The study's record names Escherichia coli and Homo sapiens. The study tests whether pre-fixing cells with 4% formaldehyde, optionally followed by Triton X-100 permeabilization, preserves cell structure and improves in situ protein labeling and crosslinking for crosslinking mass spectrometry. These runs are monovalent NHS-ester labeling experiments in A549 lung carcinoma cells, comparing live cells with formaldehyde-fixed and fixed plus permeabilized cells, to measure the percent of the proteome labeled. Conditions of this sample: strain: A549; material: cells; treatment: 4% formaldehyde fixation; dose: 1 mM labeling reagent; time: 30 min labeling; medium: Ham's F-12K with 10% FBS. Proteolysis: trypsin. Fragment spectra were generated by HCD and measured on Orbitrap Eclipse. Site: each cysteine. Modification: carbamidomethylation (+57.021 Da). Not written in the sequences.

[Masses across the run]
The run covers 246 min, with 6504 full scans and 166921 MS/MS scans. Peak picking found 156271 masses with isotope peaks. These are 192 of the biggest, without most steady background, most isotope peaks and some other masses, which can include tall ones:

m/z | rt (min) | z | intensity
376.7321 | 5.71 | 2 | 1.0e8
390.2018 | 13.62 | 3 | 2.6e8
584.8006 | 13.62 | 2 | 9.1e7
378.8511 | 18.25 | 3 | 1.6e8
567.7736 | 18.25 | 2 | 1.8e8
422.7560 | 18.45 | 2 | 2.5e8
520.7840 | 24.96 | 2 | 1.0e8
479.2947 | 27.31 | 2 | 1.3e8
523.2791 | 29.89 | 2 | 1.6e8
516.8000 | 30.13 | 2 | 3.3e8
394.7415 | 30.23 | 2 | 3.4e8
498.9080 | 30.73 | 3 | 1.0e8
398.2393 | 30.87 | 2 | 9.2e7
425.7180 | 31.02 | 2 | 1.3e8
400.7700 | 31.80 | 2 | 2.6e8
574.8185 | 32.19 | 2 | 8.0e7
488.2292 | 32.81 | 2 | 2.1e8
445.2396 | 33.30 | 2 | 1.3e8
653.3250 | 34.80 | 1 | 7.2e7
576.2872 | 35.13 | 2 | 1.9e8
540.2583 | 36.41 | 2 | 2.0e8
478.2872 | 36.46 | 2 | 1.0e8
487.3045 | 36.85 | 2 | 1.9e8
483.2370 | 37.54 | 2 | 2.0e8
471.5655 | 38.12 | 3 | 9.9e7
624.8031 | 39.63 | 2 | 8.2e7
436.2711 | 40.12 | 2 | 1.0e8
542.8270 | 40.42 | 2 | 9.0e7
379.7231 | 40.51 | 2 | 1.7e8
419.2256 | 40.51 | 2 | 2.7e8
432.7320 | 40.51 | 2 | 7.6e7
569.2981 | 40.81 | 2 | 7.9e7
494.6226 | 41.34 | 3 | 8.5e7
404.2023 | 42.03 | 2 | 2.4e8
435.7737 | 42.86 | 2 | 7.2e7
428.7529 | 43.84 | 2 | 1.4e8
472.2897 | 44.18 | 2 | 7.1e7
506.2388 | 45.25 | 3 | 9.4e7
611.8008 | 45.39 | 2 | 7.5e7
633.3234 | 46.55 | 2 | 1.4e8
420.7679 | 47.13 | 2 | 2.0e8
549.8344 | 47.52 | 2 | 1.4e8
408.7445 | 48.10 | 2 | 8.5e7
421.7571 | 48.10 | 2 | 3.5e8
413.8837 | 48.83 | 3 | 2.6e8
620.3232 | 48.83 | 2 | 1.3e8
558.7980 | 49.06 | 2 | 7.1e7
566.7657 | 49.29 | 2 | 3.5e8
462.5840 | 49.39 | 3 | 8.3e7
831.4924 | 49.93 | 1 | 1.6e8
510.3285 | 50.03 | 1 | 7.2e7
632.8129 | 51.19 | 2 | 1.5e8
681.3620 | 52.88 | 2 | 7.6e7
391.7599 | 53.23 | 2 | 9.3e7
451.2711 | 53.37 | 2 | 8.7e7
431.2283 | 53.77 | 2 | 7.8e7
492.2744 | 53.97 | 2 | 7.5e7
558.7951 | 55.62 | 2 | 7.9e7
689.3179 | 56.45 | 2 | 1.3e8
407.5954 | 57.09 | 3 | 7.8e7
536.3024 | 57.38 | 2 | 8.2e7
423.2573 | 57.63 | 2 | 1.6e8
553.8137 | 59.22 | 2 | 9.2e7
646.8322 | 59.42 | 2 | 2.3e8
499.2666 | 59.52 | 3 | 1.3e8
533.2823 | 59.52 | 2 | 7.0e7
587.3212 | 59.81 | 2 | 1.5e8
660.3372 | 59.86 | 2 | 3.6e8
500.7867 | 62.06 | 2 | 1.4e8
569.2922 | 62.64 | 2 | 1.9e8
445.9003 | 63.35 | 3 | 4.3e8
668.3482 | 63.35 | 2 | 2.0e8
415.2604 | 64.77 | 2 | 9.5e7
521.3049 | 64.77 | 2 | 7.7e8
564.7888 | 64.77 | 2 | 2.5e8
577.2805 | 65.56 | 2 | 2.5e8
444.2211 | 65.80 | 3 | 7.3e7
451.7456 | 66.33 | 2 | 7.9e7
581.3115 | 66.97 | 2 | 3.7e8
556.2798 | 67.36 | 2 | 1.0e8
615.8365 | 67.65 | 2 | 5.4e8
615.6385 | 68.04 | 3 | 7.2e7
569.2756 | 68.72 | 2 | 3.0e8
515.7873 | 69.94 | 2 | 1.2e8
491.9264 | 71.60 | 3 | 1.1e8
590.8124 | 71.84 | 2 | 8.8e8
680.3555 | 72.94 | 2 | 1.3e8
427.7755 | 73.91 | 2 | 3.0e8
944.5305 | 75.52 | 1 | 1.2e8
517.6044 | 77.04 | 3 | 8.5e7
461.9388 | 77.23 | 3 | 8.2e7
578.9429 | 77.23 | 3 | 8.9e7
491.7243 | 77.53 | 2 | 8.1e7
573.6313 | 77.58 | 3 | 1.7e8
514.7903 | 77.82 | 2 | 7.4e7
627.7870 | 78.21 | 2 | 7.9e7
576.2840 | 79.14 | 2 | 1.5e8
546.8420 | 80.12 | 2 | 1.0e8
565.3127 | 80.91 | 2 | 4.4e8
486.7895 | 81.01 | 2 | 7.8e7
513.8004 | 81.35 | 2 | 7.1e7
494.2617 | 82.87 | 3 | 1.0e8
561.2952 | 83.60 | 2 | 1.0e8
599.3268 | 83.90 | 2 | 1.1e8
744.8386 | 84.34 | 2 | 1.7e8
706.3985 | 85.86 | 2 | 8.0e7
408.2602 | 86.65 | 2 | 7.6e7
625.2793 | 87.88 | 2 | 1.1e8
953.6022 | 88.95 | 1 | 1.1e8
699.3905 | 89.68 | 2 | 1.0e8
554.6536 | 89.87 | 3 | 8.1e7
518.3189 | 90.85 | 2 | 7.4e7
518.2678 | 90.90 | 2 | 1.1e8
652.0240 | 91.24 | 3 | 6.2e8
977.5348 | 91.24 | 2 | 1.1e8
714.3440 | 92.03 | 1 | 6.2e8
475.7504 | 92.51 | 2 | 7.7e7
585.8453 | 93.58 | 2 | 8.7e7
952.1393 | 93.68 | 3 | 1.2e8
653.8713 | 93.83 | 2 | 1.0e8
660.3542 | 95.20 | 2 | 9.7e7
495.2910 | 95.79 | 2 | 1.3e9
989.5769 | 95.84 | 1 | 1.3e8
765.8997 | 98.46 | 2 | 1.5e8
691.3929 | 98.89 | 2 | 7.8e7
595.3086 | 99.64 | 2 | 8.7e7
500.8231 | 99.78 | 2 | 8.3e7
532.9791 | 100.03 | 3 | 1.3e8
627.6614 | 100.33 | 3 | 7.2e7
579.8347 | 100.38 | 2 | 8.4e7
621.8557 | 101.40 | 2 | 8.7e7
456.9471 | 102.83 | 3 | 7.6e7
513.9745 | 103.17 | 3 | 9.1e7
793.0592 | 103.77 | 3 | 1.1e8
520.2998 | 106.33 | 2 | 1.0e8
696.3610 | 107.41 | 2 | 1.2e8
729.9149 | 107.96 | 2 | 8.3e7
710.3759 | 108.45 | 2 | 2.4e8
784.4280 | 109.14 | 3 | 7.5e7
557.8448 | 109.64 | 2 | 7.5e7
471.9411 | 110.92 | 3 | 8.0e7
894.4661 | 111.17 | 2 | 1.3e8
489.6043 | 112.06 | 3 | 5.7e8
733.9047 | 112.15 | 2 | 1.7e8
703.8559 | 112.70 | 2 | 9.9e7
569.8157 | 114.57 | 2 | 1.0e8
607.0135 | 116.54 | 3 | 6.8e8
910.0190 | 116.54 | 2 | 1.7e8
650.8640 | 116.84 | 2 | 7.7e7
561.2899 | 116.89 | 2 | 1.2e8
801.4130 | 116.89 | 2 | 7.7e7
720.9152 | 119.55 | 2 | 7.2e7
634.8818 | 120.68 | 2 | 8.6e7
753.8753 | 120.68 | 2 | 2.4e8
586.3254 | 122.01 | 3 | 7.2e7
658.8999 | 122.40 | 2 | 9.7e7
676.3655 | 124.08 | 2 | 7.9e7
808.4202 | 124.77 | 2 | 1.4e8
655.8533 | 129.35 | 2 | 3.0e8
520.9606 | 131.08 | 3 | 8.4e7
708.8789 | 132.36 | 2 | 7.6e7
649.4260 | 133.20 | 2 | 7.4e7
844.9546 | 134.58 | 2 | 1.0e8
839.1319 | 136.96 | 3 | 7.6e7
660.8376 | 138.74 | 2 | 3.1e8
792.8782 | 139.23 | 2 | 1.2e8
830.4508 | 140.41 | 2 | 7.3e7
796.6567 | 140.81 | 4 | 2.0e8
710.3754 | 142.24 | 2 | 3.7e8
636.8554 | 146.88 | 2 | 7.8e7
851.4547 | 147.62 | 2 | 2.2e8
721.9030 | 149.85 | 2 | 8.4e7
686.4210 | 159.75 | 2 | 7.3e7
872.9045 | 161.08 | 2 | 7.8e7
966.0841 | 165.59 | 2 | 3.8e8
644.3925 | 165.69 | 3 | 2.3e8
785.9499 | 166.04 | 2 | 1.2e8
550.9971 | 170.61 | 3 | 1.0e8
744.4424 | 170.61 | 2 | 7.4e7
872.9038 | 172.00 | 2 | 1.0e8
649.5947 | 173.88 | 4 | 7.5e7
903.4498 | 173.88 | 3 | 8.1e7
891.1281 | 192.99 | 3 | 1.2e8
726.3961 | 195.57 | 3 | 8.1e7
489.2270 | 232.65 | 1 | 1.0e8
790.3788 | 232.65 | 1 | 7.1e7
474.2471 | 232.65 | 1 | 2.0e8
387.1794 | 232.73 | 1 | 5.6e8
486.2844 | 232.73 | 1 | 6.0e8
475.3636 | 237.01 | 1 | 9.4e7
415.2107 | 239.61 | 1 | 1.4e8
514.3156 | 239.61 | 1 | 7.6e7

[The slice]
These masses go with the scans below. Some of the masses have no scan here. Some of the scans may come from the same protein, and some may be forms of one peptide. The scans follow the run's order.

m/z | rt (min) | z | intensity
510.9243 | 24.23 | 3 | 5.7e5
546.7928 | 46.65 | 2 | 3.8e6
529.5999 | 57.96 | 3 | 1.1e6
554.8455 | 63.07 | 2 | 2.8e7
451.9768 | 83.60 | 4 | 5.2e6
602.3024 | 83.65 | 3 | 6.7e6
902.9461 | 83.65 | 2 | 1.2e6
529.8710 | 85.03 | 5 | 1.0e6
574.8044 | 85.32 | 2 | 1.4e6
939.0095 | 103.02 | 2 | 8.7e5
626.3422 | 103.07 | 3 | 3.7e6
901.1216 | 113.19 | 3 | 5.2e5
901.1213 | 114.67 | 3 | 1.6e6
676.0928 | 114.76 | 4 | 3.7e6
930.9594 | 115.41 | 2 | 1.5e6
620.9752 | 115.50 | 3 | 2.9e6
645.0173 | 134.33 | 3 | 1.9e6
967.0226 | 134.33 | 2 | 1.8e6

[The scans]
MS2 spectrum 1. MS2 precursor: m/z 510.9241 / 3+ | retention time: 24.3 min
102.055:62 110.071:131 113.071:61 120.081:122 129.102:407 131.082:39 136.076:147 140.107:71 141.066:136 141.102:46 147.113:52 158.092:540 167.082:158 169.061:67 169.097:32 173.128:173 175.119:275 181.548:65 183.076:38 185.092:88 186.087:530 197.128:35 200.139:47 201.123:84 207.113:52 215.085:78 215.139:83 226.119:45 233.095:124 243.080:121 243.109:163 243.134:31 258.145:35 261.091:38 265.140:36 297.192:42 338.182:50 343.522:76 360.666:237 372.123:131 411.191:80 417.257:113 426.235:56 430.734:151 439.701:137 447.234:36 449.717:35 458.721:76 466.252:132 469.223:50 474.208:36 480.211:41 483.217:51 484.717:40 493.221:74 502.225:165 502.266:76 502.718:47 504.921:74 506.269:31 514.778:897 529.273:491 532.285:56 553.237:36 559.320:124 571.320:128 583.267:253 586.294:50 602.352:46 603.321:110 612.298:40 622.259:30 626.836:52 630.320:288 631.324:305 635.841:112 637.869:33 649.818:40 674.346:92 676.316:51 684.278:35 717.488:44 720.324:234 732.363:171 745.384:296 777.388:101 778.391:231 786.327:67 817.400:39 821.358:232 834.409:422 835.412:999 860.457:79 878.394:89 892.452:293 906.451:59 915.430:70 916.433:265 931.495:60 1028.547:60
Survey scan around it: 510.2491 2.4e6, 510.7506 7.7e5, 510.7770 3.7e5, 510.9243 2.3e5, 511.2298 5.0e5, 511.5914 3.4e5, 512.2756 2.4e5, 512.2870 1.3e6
Interpretation: EMELPAKEADKNR
Confidence: 0.99
Assignments: {"102.06": "a(1)", "158.09": "y(1)-NH3", "175.12": "y(1)", "233.10": "a(2)", "243.08": "b(2)-H2O", "261.09": "b(2)", "297.19": "PAK internal", "372.12": "b(3)-H2O", "417.26": "y(3)", "426.24": "PAKE internal", "430.73": "y(7)++", "466.25": "y(8)++", "504.92": "prec-H2O+++", "506.27": "y(9)-NH3++", "514.78": "y(9)++", "532.29": "y(4)", "571.32": "y(10)++", "586.29": "y(5)-NH3", "603.32": "y(5)", "612.30": "PAKEAD internal", "626.84": "y(11)-H2O++", "635.84": "y(11)++", "732.36": "y(6)", "860.46": "y(7)", "931.50": "y(8)", "1028.55": "y(9)"}
Another precursor seems to contribute: NAGFTPQER/2 at m/z 510.25, with b(2) 186.09, b(3) 243.11, y(4) 529.27, y(5) 630.32, y(6) 777.39, y(7) 834.41

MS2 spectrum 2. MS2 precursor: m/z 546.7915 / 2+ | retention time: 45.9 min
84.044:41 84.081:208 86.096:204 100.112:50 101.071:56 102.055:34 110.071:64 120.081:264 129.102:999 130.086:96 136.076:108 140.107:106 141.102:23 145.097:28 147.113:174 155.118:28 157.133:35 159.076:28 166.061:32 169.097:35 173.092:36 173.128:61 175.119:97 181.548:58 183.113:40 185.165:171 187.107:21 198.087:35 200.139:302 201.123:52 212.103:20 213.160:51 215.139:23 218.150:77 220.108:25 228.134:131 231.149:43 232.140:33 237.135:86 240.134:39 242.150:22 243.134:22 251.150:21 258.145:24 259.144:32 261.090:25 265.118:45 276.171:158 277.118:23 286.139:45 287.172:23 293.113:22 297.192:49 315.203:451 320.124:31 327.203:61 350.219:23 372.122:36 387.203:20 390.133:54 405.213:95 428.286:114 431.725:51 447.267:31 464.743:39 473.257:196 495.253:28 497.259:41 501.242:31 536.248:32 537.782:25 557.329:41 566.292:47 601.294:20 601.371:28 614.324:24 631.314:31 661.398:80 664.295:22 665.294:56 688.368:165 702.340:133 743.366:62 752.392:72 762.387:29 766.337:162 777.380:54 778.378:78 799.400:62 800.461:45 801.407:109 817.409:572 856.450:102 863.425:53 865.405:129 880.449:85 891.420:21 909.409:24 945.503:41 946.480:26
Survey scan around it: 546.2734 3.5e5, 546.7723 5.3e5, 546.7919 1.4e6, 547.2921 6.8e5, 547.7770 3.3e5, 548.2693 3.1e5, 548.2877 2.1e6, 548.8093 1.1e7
Interpretation: FKEMELPAK
Confidence: 0.99
Assignments: {"84.04": "Imm-E-H2O", "84.08": "Imm-K-NH3", "86.10": "Imm-L/I", "102.06": "Imm-E", "120.08": "Imm-F", "129.10": "y(1)-H2O", "130.09": "y(1)-NH3", "147.11": "y(1)", "200.14": "y(2)-H2O", "201.12": "y(2)-NH3", "218.15": "y(2)", "259.14": "b(2)-NH3", "276.17": "b(2)", "297.19": "y(3)-H2O", "315.20": "y(3)", "372.12": "EME-H2O internal", "387.20": "b(3)-H2O", "390.13": "EME internal", "405.21": "b(3)", "428.29": "y(4)", "464.74": "y(8)-NH3++", "473.26": "y(8)++", "536.25": "b(4)", "537.78": "prec-H2O++", "557.33": "y(5)", "665.29": "b(5)", "688.37": "y(6)", "778.38": "b(6)", "799.40": "y(7)-H2O", "817.41": "y(7)", "945.50": "y(8)"}
Another precursor seems to contribute: VHIEIGPDGR/2 at m/z 546.79, with y(1) 175.12, y(2) 232.14, b(2) 237.14, b(3) 350.22, y(5) 501.24, y(6) 614.32, y(7) 743.37, y(8) 856.45

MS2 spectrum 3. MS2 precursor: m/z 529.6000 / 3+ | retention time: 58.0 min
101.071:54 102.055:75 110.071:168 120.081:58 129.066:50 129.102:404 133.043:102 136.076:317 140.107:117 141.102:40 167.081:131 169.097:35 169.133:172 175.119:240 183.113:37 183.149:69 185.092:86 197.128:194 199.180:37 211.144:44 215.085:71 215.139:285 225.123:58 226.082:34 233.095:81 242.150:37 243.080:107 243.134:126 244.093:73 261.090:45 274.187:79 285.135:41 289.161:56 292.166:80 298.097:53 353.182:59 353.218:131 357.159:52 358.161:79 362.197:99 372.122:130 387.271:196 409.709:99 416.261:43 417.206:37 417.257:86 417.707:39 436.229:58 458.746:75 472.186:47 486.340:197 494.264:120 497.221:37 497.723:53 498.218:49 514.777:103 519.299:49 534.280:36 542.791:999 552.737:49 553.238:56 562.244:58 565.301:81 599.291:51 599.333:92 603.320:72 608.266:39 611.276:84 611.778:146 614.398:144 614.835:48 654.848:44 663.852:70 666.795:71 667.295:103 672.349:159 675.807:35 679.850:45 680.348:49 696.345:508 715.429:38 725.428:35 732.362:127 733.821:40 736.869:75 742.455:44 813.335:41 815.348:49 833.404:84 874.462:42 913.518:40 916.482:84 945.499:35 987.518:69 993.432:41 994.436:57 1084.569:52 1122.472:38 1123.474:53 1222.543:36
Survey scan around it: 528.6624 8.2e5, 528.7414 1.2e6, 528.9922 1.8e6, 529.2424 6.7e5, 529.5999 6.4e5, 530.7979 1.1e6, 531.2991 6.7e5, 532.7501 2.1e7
Relative to scan 1, the neutral mass is about 56.03 Da heavier. Recurring here: scan 1's b(2), y(1), y(3), y(5) and y(6). Moved by the same mass, divided by the ion's charge: scan 1's y(7) to 916.48, y(7)++ to 458.75, y(8) to 987.52, y(8)++ to 494.26, y(9) to 1084.57.
Interpretation: EMELPAK[Propionyl]EADKNR
Confidence: 0.90
Assignments: {"102.06": "a(1)", "175.12": "y(1)", "233.10": "a(2)", "243.08": "b(2)-H2O", "261.09": "b(2)", "289.16": "y(2)", "353.22": "PAK[Propionyl] internal", "372.12": "b(3)-H2O", "417.26": "y(3)", "458.75": "y(7)++", "494.26": "y(8)++", "534.28": "y(9)-NH3++", "542.79": "y(9)++", "599.33": "y(10)++", "603.32": "y(5)", "654.85": "y(11)-H2O++", "663.85": "y(11)++", "732.36": "y(6)", "916.48": "y(7)", "987.52": "y(8)", "1084.57": "y(9)"}

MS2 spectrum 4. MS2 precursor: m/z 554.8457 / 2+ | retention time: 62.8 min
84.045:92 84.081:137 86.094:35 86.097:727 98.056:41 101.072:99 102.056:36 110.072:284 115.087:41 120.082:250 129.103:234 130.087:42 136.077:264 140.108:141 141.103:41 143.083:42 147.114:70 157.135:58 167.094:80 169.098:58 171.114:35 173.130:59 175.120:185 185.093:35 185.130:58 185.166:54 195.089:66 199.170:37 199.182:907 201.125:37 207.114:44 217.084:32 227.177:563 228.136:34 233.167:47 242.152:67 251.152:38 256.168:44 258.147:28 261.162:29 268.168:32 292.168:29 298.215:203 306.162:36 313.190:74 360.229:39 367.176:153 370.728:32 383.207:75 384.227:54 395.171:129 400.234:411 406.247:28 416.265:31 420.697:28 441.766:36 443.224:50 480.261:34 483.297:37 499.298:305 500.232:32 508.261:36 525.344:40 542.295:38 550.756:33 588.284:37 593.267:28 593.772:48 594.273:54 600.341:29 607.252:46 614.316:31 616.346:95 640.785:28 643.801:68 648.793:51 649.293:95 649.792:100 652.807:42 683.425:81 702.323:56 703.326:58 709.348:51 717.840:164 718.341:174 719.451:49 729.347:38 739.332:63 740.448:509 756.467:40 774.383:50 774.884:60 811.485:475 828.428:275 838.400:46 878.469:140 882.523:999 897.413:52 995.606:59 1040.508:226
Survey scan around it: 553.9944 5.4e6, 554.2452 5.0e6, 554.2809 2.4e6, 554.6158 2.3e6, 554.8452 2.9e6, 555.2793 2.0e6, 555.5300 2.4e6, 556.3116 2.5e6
Interpretation: LLAAGK[Propionyl]VPQR
Confidence: 0.90
Assignments: {"84.05": "Imm-Q-NH3", "86.10": "Imm-L/I", "101.07": "Imm-Q", "115.09": "AA-CO internal", "143.08": "AA internal", "157.14": "LA-CO internal", "175.12": "y(1)", "185.13": "LA internal", "199.18": "a(2)", "227.18": "b(2)", "242.15": "GK[Propionyl] internal", "256.17": "LAA internal", "298.22": "b(3)", "313.19": "AGK[Propionyl] internal", "370.73": "y(6)++", "383.21": "y(3)-NH3", "384.23": "AAGK[Propionyl] internal", "400.23": "y(3)", "406.25": "y(7)++", "441.77": "y(8)++", "499.30": "y(4)", "683.43": "y(5)", "740.45": "y(6)", "811.49": "y(7)", "882.52": "y(8)", "995.61": "y(9)"}

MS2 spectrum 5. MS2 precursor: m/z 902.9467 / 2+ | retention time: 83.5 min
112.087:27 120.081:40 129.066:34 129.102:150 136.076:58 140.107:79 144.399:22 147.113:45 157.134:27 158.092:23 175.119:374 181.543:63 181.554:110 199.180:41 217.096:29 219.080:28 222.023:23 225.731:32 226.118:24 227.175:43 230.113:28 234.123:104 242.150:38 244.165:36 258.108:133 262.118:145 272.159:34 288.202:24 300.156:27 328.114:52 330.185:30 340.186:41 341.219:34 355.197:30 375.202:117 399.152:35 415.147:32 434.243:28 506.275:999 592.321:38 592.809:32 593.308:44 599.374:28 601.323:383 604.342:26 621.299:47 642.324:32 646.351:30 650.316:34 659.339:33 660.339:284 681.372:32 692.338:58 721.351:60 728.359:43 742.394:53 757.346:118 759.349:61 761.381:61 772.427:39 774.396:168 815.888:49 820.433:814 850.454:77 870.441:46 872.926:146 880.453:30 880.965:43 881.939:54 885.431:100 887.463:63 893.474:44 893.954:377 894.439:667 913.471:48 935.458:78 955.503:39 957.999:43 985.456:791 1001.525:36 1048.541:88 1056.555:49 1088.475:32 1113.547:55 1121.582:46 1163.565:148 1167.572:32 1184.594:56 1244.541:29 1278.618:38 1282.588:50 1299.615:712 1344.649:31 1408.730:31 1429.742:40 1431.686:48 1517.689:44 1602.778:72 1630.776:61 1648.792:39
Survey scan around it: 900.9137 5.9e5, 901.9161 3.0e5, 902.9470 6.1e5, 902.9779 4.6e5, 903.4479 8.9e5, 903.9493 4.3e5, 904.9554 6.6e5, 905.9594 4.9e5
Interpretation: AGEVERDLDKADSMIR
Confidence: 0.99
Assignments: {"112.09": "Imm-R-NH3", "129.07": "b(2)", "158.09": "y(1)-NH3", "175.12": "y(1)", "219.08": "SM internal", "230.11": "a(3)", "258.11": "b(3)", "288.20": "y(2)", "506.28": "y(4)", "621.30": "y(5)", "642.32": "b(6)", "650.32": "b(12)++", "660.34": "y(11)++", "692.34": "y(6)", "757.35": "b(7)", "759.35": "b(14)++", "774.40": "y(13)++", "815.89": "b(15)++", "820.43": "y(7)", "894.44": "prec-NH3++", "935.46": "y(8)", "985.46": "b(9)", "1048.54": "y(9)", "1113.55": "b(10)", "1163.57": "y(10)", "1167.57": "b(11)-NH3", "1184.59": "b(11)", "1282.59": "b(12)-NH3", "1299.62": "b(12)", "1431.69": "y(12)-NH3", "1517.69": "b(14)", "1602.78": "a(15)", "1630.78": "b(15)"}

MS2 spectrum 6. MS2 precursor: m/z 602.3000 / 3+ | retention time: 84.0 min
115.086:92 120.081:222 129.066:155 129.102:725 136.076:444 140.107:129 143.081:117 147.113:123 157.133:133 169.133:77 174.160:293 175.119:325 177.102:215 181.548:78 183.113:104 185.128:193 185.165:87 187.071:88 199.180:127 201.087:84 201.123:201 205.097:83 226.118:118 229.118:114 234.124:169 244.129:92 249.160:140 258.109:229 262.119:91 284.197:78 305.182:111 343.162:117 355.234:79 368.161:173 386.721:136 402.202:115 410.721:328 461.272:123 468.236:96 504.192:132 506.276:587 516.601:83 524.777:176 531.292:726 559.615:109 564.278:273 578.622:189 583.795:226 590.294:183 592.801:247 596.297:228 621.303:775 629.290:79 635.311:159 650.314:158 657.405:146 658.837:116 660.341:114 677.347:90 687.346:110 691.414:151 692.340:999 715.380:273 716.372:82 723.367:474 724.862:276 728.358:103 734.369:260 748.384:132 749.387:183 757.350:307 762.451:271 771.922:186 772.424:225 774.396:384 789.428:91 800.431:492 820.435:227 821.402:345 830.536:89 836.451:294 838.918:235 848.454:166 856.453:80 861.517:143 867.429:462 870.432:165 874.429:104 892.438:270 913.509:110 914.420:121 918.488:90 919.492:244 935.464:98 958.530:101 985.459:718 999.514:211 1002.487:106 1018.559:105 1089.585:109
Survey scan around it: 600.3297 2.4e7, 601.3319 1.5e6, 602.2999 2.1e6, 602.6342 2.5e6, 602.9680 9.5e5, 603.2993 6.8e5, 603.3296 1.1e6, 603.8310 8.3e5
The same neutral mass as scan 5, in a different charge state and at about the same time. Shared peaks include that scan's y(1), y(4), y(5), y(6), y(7), y(8), y(11)++ and y(13)++.
Interpretation: AGEVERDLDKADSMIR
Confidence: 0.99
Assignments: {"129.07": "b(2)", "175.12": "y(1)", "258.11": "b(3)", "402.20": "KADS internal", "410.72": "y(7)++", "468.24": "y(8)++", "506.28": "y(4)", "516.60": "y(13)+++", "524.78": "y(9)++", "559.62": "y(14)+++", "578.62": "y(15)+++", "583.80": "b(11)-H2O++", "592.80": "b(11)++", "596.30": "prec-H2O+++", "621.30": "y(5)", "650.31": "b(12)++", "660.34": "y(11)++", "692.34": "y(6)", "724.86": "y(12)++", "757.35": "b(7)", "774.40": "y(13)++", "820.44": "y(7)", "838.92": "y(14)++", "867.43": "y(15)++", "870.43": "b(8)", "935.46": "y(8)", "985.46": "b(9)"}

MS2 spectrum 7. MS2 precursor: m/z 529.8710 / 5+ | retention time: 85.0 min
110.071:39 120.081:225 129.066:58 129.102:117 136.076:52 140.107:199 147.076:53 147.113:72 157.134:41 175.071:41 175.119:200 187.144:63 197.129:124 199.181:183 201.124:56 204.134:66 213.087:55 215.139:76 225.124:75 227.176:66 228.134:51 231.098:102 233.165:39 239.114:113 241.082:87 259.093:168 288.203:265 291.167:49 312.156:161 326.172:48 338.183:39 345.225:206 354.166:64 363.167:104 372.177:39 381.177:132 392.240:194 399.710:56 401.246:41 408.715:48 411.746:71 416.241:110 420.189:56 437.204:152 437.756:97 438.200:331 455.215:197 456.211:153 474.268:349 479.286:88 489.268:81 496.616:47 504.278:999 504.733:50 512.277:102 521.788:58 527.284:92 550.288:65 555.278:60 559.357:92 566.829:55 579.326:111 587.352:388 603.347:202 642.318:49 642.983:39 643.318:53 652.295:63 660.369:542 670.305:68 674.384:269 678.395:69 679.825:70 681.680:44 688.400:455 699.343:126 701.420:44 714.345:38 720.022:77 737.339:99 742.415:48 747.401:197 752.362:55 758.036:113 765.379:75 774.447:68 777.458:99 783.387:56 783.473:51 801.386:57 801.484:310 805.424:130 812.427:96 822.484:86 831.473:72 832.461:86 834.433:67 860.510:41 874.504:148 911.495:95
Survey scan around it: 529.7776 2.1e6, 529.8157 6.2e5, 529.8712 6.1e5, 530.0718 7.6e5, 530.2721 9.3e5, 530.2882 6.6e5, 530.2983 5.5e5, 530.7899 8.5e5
Interpretation: LLFNDVQTLKDGRHPQGEQMYR
Confidence: 0.90
Assignments: {"110.07": "Imm-H", "120.08": "Imm-F", "136.08": "Imm-Y", "175.12": "y(1)", "199.18": "a(2)", "227.18": "b(2)", "338.18": "y(2)", "456.21": "y(7)++", "504.73": "y(8)++", "679.83": "y(11)++", "681.68": "y(17)+++", "720.02": "y(18)+++", "737.34": "y(12)++", "758.04": "y(19)+++", "801.39": "y(13)++", "812.43": "b(7)-H2O"}
Another precursor seems to contribute: EELTLEGIR/2 at m/z 530.29, with b(2) 259.09, y(2) 288.20, y(3) 345.23, b(3) 372.18, y(4) 474.27, y(5) 587.35, y(6) 688.40, y(7) 801.48

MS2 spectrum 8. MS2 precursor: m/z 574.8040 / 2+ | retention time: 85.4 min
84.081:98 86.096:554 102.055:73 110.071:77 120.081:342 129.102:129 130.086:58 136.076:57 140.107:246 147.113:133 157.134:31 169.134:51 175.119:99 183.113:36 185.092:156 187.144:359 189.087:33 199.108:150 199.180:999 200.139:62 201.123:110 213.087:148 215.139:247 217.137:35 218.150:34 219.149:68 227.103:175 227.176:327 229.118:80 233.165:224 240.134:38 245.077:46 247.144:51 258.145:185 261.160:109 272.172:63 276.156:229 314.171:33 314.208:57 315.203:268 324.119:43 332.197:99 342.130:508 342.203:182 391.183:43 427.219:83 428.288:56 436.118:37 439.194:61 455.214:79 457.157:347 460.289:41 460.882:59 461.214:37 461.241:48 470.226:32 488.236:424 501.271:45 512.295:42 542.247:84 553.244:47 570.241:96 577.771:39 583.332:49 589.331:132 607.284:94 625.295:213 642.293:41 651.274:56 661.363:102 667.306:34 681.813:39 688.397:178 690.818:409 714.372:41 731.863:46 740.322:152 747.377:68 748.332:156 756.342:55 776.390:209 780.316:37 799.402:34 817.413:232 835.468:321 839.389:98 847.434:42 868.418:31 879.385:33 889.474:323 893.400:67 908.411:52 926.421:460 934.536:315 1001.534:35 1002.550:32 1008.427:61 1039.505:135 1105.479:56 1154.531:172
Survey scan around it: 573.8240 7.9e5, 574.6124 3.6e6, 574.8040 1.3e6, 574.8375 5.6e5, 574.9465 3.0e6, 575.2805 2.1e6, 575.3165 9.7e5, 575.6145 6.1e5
Compared with scan 2, the neutral mass is about 56.02 Da heavier. The peaks in common include scan 2's y(1), y(2), y(3), y(4) and y(7). Moved by the same mass, divided by the ion's charge: that scan's b(2) to 332.20, b(3) to 461.24, y(8) to 1001.53, y(8)++ to 501.27.
Interpretation: FK[Propionyl]EMELPAK
Confidence: 0.75
Assignments: {"84.08": "Imm-K-NH3", "86.10": "Imm-L/I", "102.06": "Imm-E", "120.08": "Imm-F", "129.10": "y(1)-H2O", "130.09": "y(1)-NH3", "147.11": "y(1)", "200.14": "y(2)-H2O", "201.12": "y(2)-NH3", "218.15": "y(2)", "315.20": "y(3)", "332.20": "b(2)", "428.29": "y(4)", "461.24": "b(3)", "501.27": "y(8)++", "799.40": "y(7)-H2O", "817.41": "y(7)", "1001.53": "y(8)"}

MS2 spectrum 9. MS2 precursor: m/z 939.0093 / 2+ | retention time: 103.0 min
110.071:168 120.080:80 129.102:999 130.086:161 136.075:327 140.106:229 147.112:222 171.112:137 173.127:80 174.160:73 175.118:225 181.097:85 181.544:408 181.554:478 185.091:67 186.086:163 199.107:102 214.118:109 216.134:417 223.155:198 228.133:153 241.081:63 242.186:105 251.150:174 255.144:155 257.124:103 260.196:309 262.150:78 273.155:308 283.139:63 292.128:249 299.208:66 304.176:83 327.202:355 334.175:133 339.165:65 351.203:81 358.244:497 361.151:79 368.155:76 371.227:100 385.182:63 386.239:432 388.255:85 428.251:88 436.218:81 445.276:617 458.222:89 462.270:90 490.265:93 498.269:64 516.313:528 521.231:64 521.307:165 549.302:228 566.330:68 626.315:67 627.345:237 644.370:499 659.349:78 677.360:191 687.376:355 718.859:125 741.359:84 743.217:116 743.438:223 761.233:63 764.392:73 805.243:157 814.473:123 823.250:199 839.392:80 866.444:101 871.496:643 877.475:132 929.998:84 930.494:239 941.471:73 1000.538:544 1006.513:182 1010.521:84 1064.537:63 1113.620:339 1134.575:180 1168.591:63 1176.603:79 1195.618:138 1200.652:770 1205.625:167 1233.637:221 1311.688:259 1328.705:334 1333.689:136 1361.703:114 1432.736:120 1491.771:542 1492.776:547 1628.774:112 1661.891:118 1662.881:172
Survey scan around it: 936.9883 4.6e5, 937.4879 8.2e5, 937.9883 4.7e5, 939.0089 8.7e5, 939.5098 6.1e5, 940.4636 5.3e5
Interpretation: SKGIYQSLEGAVQAGQLK
Confidence: 0.99
Assignments: {"129.10": "y(1)-H2O", "130.09": "y(1)-NH3", "136.08": "Imm-Y", "147.11": "y(1)", "171.11": "GI internal", "186.09": "GQ internal", "199.11": "b(2)-NH3", "216.13": "b(2)", "228.13": "VQ internal", "242.19": "y(2)-H2O", "255.14": "b(3)-H2O", "257.12": "QAG internal", "260.20": "y(2)", "273.16": "b(3)", "292.13": "YQ internal", "299.21": "KGI internal", "334.18": "GIY internal", "358.24": "a(4)", "371.23": "y(3)-NH3", "385.18": "QAGQ internal", "386.24": "b(4)", "388.26": "y(3)", "428.25": "y(4)-NH3", "445.28": "y(4)", "458.22": "QSLE internal", "462.27": "KGIY internal", "516.31": "y(5)", "521.31": "a(5)", "549.30": "b(5)", "627.35": "y(6)-NH3", "644.37": "y(6)", "659.35": "b(6)-H2O", "677.36": "b(6)", "743.44": "y(7)", "764.39": "b(7)", "814.47": "y(8)", "871.50": "y(9)", "877.48": "b(8)", "930.00": "prec-H2O++", "930.49": "prec-NH3++", "1000.54": "y(10)", "1006.51": "b(9)", "1113.62": "y(11)", "1134.58": "b(11)", "1200.65": "y(12)", "1233.64": "b(12)", "1311.69": "y(13)-NH3", "1328.71": "y(13)", "1361.70": "b(13)", "1432.74": "b(14)", "1491.77": "y(14)", "1492.78": "y(14) isotope", "1661.89": "y(16)", "1662.88": "y(16) isotope"}

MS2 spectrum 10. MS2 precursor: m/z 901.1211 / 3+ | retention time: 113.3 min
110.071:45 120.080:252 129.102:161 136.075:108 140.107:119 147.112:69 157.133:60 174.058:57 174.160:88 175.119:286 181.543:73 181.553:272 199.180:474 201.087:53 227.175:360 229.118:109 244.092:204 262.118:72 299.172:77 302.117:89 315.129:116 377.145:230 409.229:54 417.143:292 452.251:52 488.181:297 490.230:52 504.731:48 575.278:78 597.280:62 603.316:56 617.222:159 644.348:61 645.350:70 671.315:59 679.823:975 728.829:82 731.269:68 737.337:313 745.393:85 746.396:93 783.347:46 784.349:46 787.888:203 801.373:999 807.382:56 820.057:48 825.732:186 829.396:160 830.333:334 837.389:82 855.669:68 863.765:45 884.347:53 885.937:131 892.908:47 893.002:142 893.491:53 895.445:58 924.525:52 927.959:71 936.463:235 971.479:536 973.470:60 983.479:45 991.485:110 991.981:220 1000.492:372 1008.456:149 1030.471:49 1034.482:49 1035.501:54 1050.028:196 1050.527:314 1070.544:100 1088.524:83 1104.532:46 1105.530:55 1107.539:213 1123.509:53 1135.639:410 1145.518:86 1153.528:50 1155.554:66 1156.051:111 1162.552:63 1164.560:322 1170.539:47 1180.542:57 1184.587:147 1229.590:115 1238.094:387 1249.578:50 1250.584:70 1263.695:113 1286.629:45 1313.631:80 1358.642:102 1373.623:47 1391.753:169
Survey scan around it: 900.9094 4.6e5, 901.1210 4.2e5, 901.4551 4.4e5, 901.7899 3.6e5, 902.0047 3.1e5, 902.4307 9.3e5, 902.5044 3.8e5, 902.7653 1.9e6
Compared with scan 7, this peptide measures about 56.02 Da heavier. Recurring here: scan 7's b(2), y(1), y(8)++, y(11)++ and y(12)++. Moved by the same mass, divided by the ion's charge: scan 7's y(13)++ to 829.40.
Interpretation: LLFNDVQTLK[Propionyl]DGRHPQGEQMYR
Confidence: 0.90
Assignments: {"110.07": "Imm-H", "120.08": "Imm-F", "136.08": "Imm-Y", "175.12": "y(1)", "199.18": "a(2)", "227.18": "b(2)", "262.12": "FN internal", "315.13": "QGE internal", "377.15": "FND internal", "490.23": "LFND internal", "504.73": "y(8)++", "597.28": "y(4)", "603.32": "b(5)", "671.32": "y(11)-NH3++", "679.82": "y(11)++", "728.83": "y(12)-NH3++", "737.34": "y(12)++", "783.35": "y(6)", "784.35": "y(6) isotope", "825.73": "y(20)+++", "829.40": "y(13)++", "885.94": "y(14)++", "895.45": "prec-NH3+++", "936.46": "y(15)++", "991.49": "y(16)-H2O++", "991.98": "y(16)-NH3++", "1000.49": "y(16)++", "1008.46": "y(8)", "1050.03": "y(17)++", "1050.53": "y(17)++ isotope", "1107.54": "y(18)++", "1145.52": "y(9)", "1155.55": "y(19)-H2O++", "1156.05": "y(19)-NH3++", "1164.56": "y(19)++", "1229.59": "y(20)-NH3++", "1238.09": "y(20)++", "1358.64": "y(11)"}

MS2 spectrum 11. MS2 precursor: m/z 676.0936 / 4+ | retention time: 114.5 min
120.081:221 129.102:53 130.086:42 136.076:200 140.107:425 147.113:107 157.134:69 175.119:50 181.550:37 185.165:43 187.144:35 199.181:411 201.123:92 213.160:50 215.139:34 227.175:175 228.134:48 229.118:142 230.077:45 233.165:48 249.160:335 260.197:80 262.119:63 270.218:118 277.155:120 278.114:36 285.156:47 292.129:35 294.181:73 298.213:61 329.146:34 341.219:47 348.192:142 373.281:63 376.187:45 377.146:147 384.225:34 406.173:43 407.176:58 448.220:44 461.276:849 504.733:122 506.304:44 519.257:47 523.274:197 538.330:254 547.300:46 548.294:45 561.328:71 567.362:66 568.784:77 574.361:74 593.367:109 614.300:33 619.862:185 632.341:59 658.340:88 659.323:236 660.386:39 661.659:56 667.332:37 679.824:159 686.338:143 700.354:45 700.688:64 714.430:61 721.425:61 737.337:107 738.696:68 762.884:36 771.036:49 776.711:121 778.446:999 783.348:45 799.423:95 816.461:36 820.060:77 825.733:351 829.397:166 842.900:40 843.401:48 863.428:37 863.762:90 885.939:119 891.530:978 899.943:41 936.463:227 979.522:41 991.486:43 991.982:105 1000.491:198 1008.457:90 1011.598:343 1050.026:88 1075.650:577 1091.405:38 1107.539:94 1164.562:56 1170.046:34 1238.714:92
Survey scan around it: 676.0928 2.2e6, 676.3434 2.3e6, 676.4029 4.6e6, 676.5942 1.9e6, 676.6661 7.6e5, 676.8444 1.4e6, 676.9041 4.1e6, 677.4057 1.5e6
Same neutral mass as scan 10, at another charge. The peaks in common include that scan's y(13)++, y(14)++, y(15)++, y(16)++, y(17)++, y(18)++, y(19)++ and y(20)+++.
Interpretation: LLFNDVQTLK[Propionyl]DGRHPQGEQMYR
Confidence: 0.90
Assignments: {"120.08": "Imm-F", "136.08": "Imm-Y", "175.12": "y(1)", "199.18": "a(2)", "227.18": "b(2)", "329.15": "NDV internal", "377.15": "FND internal", "504.73": "y(8)++", "667.33": "y(16)+++", "679.82": "y(11)++", "700.35": "y(17)+++", "700.69": "y(17)+++ isotope", "737.34": "y(12)++", "738.70": "y(18)+++", "776.71": "y(19)+++", "783.35": "y(6)", "825.73": "y(20)+++", "829.40": "y(13)++", "863.43": "y(21)+++", "863.76": "y(21)+++ isotope", "885.94": "y(14)++", "936.46": "y(15)++", "979.52": "b(17)-H2O++", "991.49": "y(16)-H2O++", "991.98": "y(16)-NH3++", "1000.49": "y(16)++", "1008.46": "y(8)", "1050.03": "y(17)++", "1107.54": "y(18)++", "1164.56": "y(19)++"}

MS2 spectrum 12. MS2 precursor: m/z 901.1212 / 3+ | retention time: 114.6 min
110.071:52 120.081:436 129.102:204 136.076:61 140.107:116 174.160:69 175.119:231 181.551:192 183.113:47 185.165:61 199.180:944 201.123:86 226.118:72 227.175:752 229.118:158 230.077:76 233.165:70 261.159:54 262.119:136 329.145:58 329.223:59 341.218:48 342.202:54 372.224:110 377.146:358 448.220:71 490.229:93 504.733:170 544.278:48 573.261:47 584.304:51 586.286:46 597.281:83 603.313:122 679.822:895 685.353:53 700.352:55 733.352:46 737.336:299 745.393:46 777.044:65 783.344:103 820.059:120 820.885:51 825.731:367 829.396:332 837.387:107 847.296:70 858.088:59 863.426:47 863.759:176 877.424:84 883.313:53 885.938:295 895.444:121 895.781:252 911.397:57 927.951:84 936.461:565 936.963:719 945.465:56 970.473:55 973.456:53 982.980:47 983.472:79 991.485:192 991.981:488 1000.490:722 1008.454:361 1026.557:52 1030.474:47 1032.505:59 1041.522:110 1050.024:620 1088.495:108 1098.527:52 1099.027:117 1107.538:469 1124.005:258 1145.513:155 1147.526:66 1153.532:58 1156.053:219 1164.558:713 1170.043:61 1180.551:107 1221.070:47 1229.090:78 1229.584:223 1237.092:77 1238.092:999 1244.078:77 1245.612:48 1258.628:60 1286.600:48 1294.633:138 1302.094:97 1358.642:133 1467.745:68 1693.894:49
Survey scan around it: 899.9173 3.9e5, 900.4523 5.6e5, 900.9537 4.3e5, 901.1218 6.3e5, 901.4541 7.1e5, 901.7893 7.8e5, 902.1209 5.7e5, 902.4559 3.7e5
The same precursor as scan 10. The peaks in common include scan 10's y(14)++, y(15)++, y(16)++, y(17)++, y(18)++, y(19)++, y(20)++ and y(20)+++.
Interpretation: LLFNDVQTLK[Propionyl]DGRHPQGEQMYR
Confidence: 0.90
Assignments: {"110.07": "Imm-H", "120.08": "Imm-F", "136.08": "Imm-Y", "175.12": "y(1)", "199.18": "a(2)", "226.12": "PQ internal", "227.18": "b(2)", "230.08": "ND internal", "233.17": "LF-CO internal", "261.16": "LF internal", "262.12": "FN internal", "329.15": "NDV internal", "377.15": "FND internal", "490.23": "LFND internal", "504.73": "y(8)++", "573.26": "y(9)++", "586.29": "b(5)-NH3", "597.28": "y(4)", "603.31": "b(5)", "679.82": "y(11)++", "685.35": "b(6)-NH3", "737.34": "y(12)++", "783.34": "y(6)", "820.89": "y(13)-NH3++", "825.73": "y(20)+++", "829.40": "y(13)++", "863.43": "y(21)+++", "877.42": "y(14)-NH3++", "885.94": "y(14)++", "895.44": "prec-NH3+++", "895.78": "prec-NH3+++ isotope", "911.40": "y(7)", "927.95": "y(15)-NH3++", "936.46": "y(15)++", "936.96": "y(15)++ isotope", "991.49": "y(16)-H2O++", "991.98": "y(16)-NH3++", "1000.49": "y(16)++", "1008.45": "y(8)", "1026.56": "b(9)-H2O", "1050.02": "y(17)++", "1098.53": "y(18)-H2O++", "1099.03": "y(18)-NH3++", "1107.54": "y(18)++", "1145.51": "y(9)", "1156.05": "y(19)-NH3++", "1164.56": "y(19)++", "1229.09": "y(20)-H2O++", "1229.58": "y(20)-NH3++", "1238.09": "y(20)++", "1294.63": "y(21)++", "1358.64": "y(11)", "1693.89": "b(14)"}

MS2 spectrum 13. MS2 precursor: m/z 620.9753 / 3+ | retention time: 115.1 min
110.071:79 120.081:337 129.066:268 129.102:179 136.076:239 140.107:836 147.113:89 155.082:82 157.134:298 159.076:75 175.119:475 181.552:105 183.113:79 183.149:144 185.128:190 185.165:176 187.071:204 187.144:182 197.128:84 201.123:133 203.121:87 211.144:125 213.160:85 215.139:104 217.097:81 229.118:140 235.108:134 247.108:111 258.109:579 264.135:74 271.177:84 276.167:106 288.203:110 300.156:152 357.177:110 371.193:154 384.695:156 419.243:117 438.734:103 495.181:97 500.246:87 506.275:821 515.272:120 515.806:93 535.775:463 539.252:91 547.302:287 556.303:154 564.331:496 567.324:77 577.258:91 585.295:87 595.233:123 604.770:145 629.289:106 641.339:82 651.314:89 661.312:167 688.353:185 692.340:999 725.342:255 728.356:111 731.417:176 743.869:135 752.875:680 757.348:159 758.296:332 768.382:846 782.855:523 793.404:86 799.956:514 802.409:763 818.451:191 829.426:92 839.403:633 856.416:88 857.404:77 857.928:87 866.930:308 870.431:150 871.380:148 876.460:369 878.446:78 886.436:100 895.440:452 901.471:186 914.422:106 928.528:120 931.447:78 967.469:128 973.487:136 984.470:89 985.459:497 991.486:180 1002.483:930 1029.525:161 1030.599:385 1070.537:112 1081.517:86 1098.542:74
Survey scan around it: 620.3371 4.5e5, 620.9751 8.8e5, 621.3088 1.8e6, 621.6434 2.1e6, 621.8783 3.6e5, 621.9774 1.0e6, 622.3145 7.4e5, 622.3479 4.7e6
Relative to scan 5, this peptide measures about 56.03 Da heavier. Recurring here: scan 5's b(2), b(3), b(7), b(9), y(1), y(2), y(4) and y(6). Moved by the same mass, divided by the ion's charge: that scan's y(7) to 876.46, y(8) to 991.49, y(11)++ to 688.35, y(13)++ to 802.41.
Interpretation: AGEVERDLDK[Propionyl]ADSMIR
Confidence: 0.90
Assignments: {"129.07": "b(2)", "175.12": "y(1)", "258.11": "b(3)", "271.18": "y(2)-NH3", "288.20": "y(2)", "357.18": "b(4)", "371.19": "DK[Propionyl]A internal", "419.24": "y(3)", "438.73": "y(7)++", "500.25": "VERD internal", "506.28": "y(4)", "585.30": "b(10)++", "688.35": "y(11)++", "692.34": "y(6)", "743.87": "y(12)-H2O++", "752.88": "y(12)++", "757.35": "b(7)", "793.40": "y(13)-H2O++", "802.41": "y(13)++", "857.93": "y(14)-H2O++", "866.93": "y(14)++", "870.43": "b(8)", "876.46": "y(7)", "886.44": "y(15)-H2O++", "895.44": "y(15)++", "985.46": "b(9)", "991.49": "y(8)"}

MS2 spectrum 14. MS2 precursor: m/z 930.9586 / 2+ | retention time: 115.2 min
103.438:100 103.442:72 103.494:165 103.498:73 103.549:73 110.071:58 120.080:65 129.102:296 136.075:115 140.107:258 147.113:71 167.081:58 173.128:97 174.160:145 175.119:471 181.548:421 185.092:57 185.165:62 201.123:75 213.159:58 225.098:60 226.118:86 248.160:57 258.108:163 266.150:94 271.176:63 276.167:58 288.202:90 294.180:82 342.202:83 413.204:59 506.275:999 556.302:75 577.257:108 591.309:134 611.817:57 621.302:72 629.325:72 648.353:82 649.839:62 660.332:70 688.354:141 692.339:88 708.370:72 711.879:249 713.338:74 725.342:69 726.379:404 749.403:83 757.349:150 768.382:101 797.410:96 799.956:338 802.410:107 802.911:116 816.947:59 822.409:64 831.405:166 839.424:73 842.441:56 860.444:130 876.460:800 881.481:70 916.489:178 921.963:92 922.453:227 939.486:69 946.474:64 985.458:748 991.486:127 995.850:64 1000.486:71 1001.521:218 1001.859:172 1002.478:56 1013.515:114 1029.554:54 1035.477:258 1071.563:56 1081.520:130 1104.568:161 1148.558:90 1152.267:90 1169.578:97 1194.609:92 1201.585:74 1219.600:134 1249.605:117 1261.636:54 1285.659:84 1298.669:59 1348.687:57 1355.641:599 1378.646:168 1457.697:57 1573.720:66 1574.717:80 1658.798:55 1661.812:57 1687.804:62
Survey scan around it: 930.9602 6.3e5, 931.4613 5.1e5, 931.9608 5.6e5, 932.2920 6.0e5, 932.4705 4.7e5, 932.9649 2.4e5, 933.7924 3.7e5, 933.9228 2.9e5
The same neutral mass as scan 13, in a different charge state and at about the same time. Recurring here: that scan's y(1), y(2), y(4), y(6), y(7), y(8), y(11)++ and y(13)++.
Interpretation: AGEVERDLDK[Propionyl]ADSMIR
Confidence: 0.90
Assignments: {"175.12": "y(1)", "258.11": "b(3)", "271.18": "y(2)-NH3", "288.20": "y(2)", "506.28": "y(4)", "621.30": "y(5)", "688.35": "y(11)++", "692.34": "y(6)", "757.35": "b(7)", "802.41": "y(13)++", "802.91": "y(13)++ isotope", "876.46": "y(7)", "922.45": "prec-NH3++", "985.46": "b(9)", "991.49": "y(8)", "1104.57": "y(9)", "1169.58": "b(10)", "1201.59": "y(10)-H2O", "1219.60": "y(10)", "1355.64": "b(12)", "1573.72": "b(14)", "1574.72": "b(14) isotope"}

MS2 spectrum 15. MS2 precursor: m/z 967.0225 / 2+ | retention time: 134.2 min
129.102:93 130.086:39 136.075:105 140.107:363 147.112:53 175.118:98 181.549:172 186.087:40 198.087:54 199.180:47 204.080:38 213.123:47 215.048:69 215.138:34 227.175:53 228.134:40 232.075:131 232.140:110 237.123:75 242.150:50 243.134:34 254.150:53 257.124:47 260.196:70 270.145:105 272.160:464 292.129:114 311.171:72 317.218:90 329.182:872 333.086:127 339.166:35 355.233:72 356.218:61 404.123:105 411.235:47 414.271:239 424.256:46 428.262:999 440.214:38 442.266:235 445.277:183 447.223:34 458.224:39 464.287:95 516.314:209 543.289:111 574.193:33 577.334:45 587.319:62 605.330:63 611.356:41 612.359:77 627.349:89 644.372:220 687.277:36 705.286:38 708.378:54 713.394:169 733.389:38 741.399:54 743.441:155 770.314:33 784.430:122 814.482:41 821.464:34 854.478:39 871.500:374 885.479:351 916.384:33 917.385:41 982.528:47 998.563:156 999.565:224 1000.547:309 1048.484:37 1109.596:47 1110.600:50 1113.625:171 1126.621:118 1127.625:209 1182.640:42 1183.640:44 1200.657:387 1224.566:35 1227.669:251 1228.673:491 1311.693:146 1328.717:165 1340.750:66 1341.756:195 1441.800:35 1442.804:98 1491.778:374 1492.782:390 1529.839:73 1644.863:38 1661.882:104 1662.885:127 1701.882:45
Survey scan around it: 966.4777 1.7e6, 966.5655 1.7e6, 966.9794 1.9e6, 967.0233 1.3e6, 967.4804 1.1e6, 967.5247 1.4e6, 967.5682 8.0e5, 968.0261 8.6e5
Compared with scan 9, this peptide measures about 56.03 Da heavier. Recurring here: that scan's y(8), y(9), y(10), y(11), y(12), y(13), y(14) and y(16). Moved by the same mass: that scan's b(2) to 272.16, b(3) to 329.18, b(4) to 442.27, b(5) to 605.33, b(6) to 733.39.
Interpretation: SK[Propionyl]GIYQSLEGAVQAGQLK
Confidence: 0.90
Assignments: {"129.10": "y(1)-H2O", "130.09": "y(1)-NH3", "136.08": "Imm-Y", "147.11": "y(1)", "186.09": "GQ internal", "215.14": "LE-CO internal", "228.13": "VQ internal", "242.15": "K[Propionyl]G internal", "243.13": "LE internal", "254.15": "b(2)-H2O", "257.12": "QAG internal", "260.20": "y(2)", "272.16": "b(2)", "292.13": "YQ internal", "311.17": "b(3)-H2O", "329.18": "b(3)", "355.23": "K[Propionyl]GI internal", "414.27": "a(4)", "424.26": "b(4)-H2O", "442.27": "b(4)", "445.28": "y(4)", "458.22": "QSLE internal", "516.31": "y(5)", "577.33": "a(5)", "587.32": "b(5)-H2O", "605.33": "b(5)", "627.35": "y(6)-NH3", "644.37": "y(6)", "733.39": "b(6)", "743.44": "y(7)", "814.48": "y(8)", "854.48": "y(9)-NH3", "871.50": "y(9)", "982.53": "y(10)-H2O", "1000.55": "y(10)", "1113.63": "y(11)", "1182.64": "y(12)-H2O", "1183.64": "y(12)-NH3", "1200.66": "y(12)", "1311.69": "y(13)-NH3", "1328.72": "y(13)", "1491.78": "y(14)", "1492.78": "y(14) isotope", "1644.86": "y(16)-NH3", "1661.88": "y(16)", "1662.89": "y(16) isotope"}

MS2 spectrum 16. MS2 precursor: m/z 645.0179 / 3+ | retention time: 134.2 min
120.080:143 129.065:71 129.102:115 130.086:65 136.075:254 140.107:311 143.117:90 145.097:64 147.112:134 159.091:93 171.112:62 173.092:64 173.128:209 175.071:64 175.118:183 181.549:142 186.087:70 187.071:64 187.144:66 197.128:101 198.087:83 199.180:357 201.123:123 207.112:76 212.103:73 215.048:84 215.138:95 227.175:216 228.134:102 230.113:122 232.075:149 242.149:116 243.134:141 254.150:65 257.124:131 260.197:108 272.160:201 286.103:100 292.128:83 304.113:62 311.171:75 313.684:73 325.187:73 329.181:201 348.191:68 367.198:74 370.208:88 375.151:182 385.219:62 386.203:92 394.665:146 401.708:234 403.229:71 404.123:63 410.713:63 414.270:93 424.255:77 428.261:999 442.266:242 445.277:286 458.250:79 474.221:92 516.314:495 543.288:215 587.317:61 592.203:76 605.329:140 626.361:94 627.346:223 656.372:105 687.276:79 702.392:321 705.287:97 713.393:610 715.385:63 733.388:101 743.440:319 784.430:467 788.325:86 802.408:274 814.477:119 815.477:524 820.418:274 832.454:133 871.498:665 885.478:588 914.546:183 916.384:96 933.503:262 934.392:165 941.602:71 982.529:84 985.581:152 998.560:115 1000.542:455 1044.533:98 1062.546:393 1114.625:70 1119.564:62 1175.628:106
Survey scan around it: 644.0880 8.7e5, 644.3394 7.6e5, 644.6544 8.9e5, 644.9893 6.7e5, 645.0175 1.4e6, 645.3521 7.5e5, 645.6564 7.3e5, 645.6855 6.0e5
Same neutral mass as scan 15, at another charge and at about the same time. The peaks in common include that scan's y(1), y(2), y(4), y(5), y(7), y(8), y(9) and y(10).
Interpretation: SK[Propionyl]GIYQSLEGAVQAGQLK
Confidence: 0.75
Assignments: {"129.10": "y(1)-H2O", "130.09": "y(1)-NH3", "136.08": "Imm-Y", "147.11": "y(1)", "228.13": "GAV internal", "254.15": "b(2)-H2O", "257.12": "QAG internal", "260.20": "y(2)", "272.16": "b(2)", "311.17": "b(3)-H2O", "329.18": "b(3)", "367.20": "b(6)++", "370.21": "AVQA internal", "401.71": "b(7)-H2O++", "410.71": "b(7)++", "414.27": "a(4)", "424.26": "b(4)-H2O", "442.27": "b(4)", "445.28": "y(4)", "458.25": "b(8)-H2O++", "516.31": "y(5)", "587.32": "b(5)-H2O", "605.33": "b(5)", "627.35": "y(6)-NH3", "733.39": "b(6)", "743.44": "y(7)", "802.41": "b(7)-H2O", "814.48": "y(8)", "820.42": "b(7)", "871.50": "y(9)", "933.50": "b(8)", "982.53": "y(10)-H2O", "1000.54": "y(10)", "1044.53": "b(9)-H2O", "1062.55": "b(9)", "1119.56": "b(10)"}

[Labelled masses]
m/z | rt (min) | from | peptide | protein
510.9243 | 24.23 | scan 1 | EMELPAKEADKNR | PLEC
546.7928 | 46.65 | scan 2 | FKEMELPAK | PLEC
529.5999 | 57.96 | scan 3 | EMELPAK[Propionyl]EADKNR | PLEC
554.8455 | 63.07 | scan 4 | LLAAGK[Propionyl]VPQR | PLEC
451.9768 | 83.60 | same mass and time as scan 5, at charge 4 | AGEVERDLDKADSMIR | PLEC
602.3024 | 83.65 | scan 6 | AGEVERDLDKADSMIR | PLEC
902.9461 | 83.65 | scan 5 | AGEVERDLDKADSMIR | PLEC
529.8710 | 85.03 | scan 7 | LLFNDVQTLKDGRHPQGEQMYR | PLEC
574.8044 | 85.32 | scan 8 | FK[Propionyl]EMELPAK (uncertain) | PLEC, if the peptide is right
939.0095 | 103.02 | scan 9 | SKGIYQSLEGAVQAGQLK | PLEC
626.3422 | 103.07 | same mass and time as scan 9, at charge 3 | SKGIYQSLEGAVQAGQLK | PLEC
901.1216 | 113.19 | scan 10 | LLFNDVQTLK[Propionyl]DGRHPQGEQMYR | PLEC
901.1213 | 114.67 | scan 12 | LLFNDVQTLK[Propionyl]DGRHPQGEQMYR | PLEC
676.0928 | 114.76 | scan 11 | LLFNDVQTLK[Propionyl]DGRHPQGEQMYR | PLEC
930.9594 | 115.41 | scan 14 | AGEVERDLDK[Propionyl]ADSMIR | PLEC
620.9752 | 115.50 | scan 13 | AGEVERDLDK[Propionyl]ADSMIR | PLEC
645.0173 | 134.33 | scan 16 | SK[Propionyl]GIYQSLEGAVQAGQLK (uncertain) | PLEC, if the peptide is right
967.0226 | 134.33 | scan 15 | SK[Propionyl]GIYQSLEGAVQAGQLK | PLEC

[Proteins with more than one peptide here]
- Scans 1, 2, 3, 4, 5, 6, 7, 9, 10, 11, 12, 13, 14 and 15: 6 peptides of Plectin (PLEC, Q15149). These scans cover residues 461-493 and 562-609 of its 4684 residues. Scans 8 and 16 may belong here too.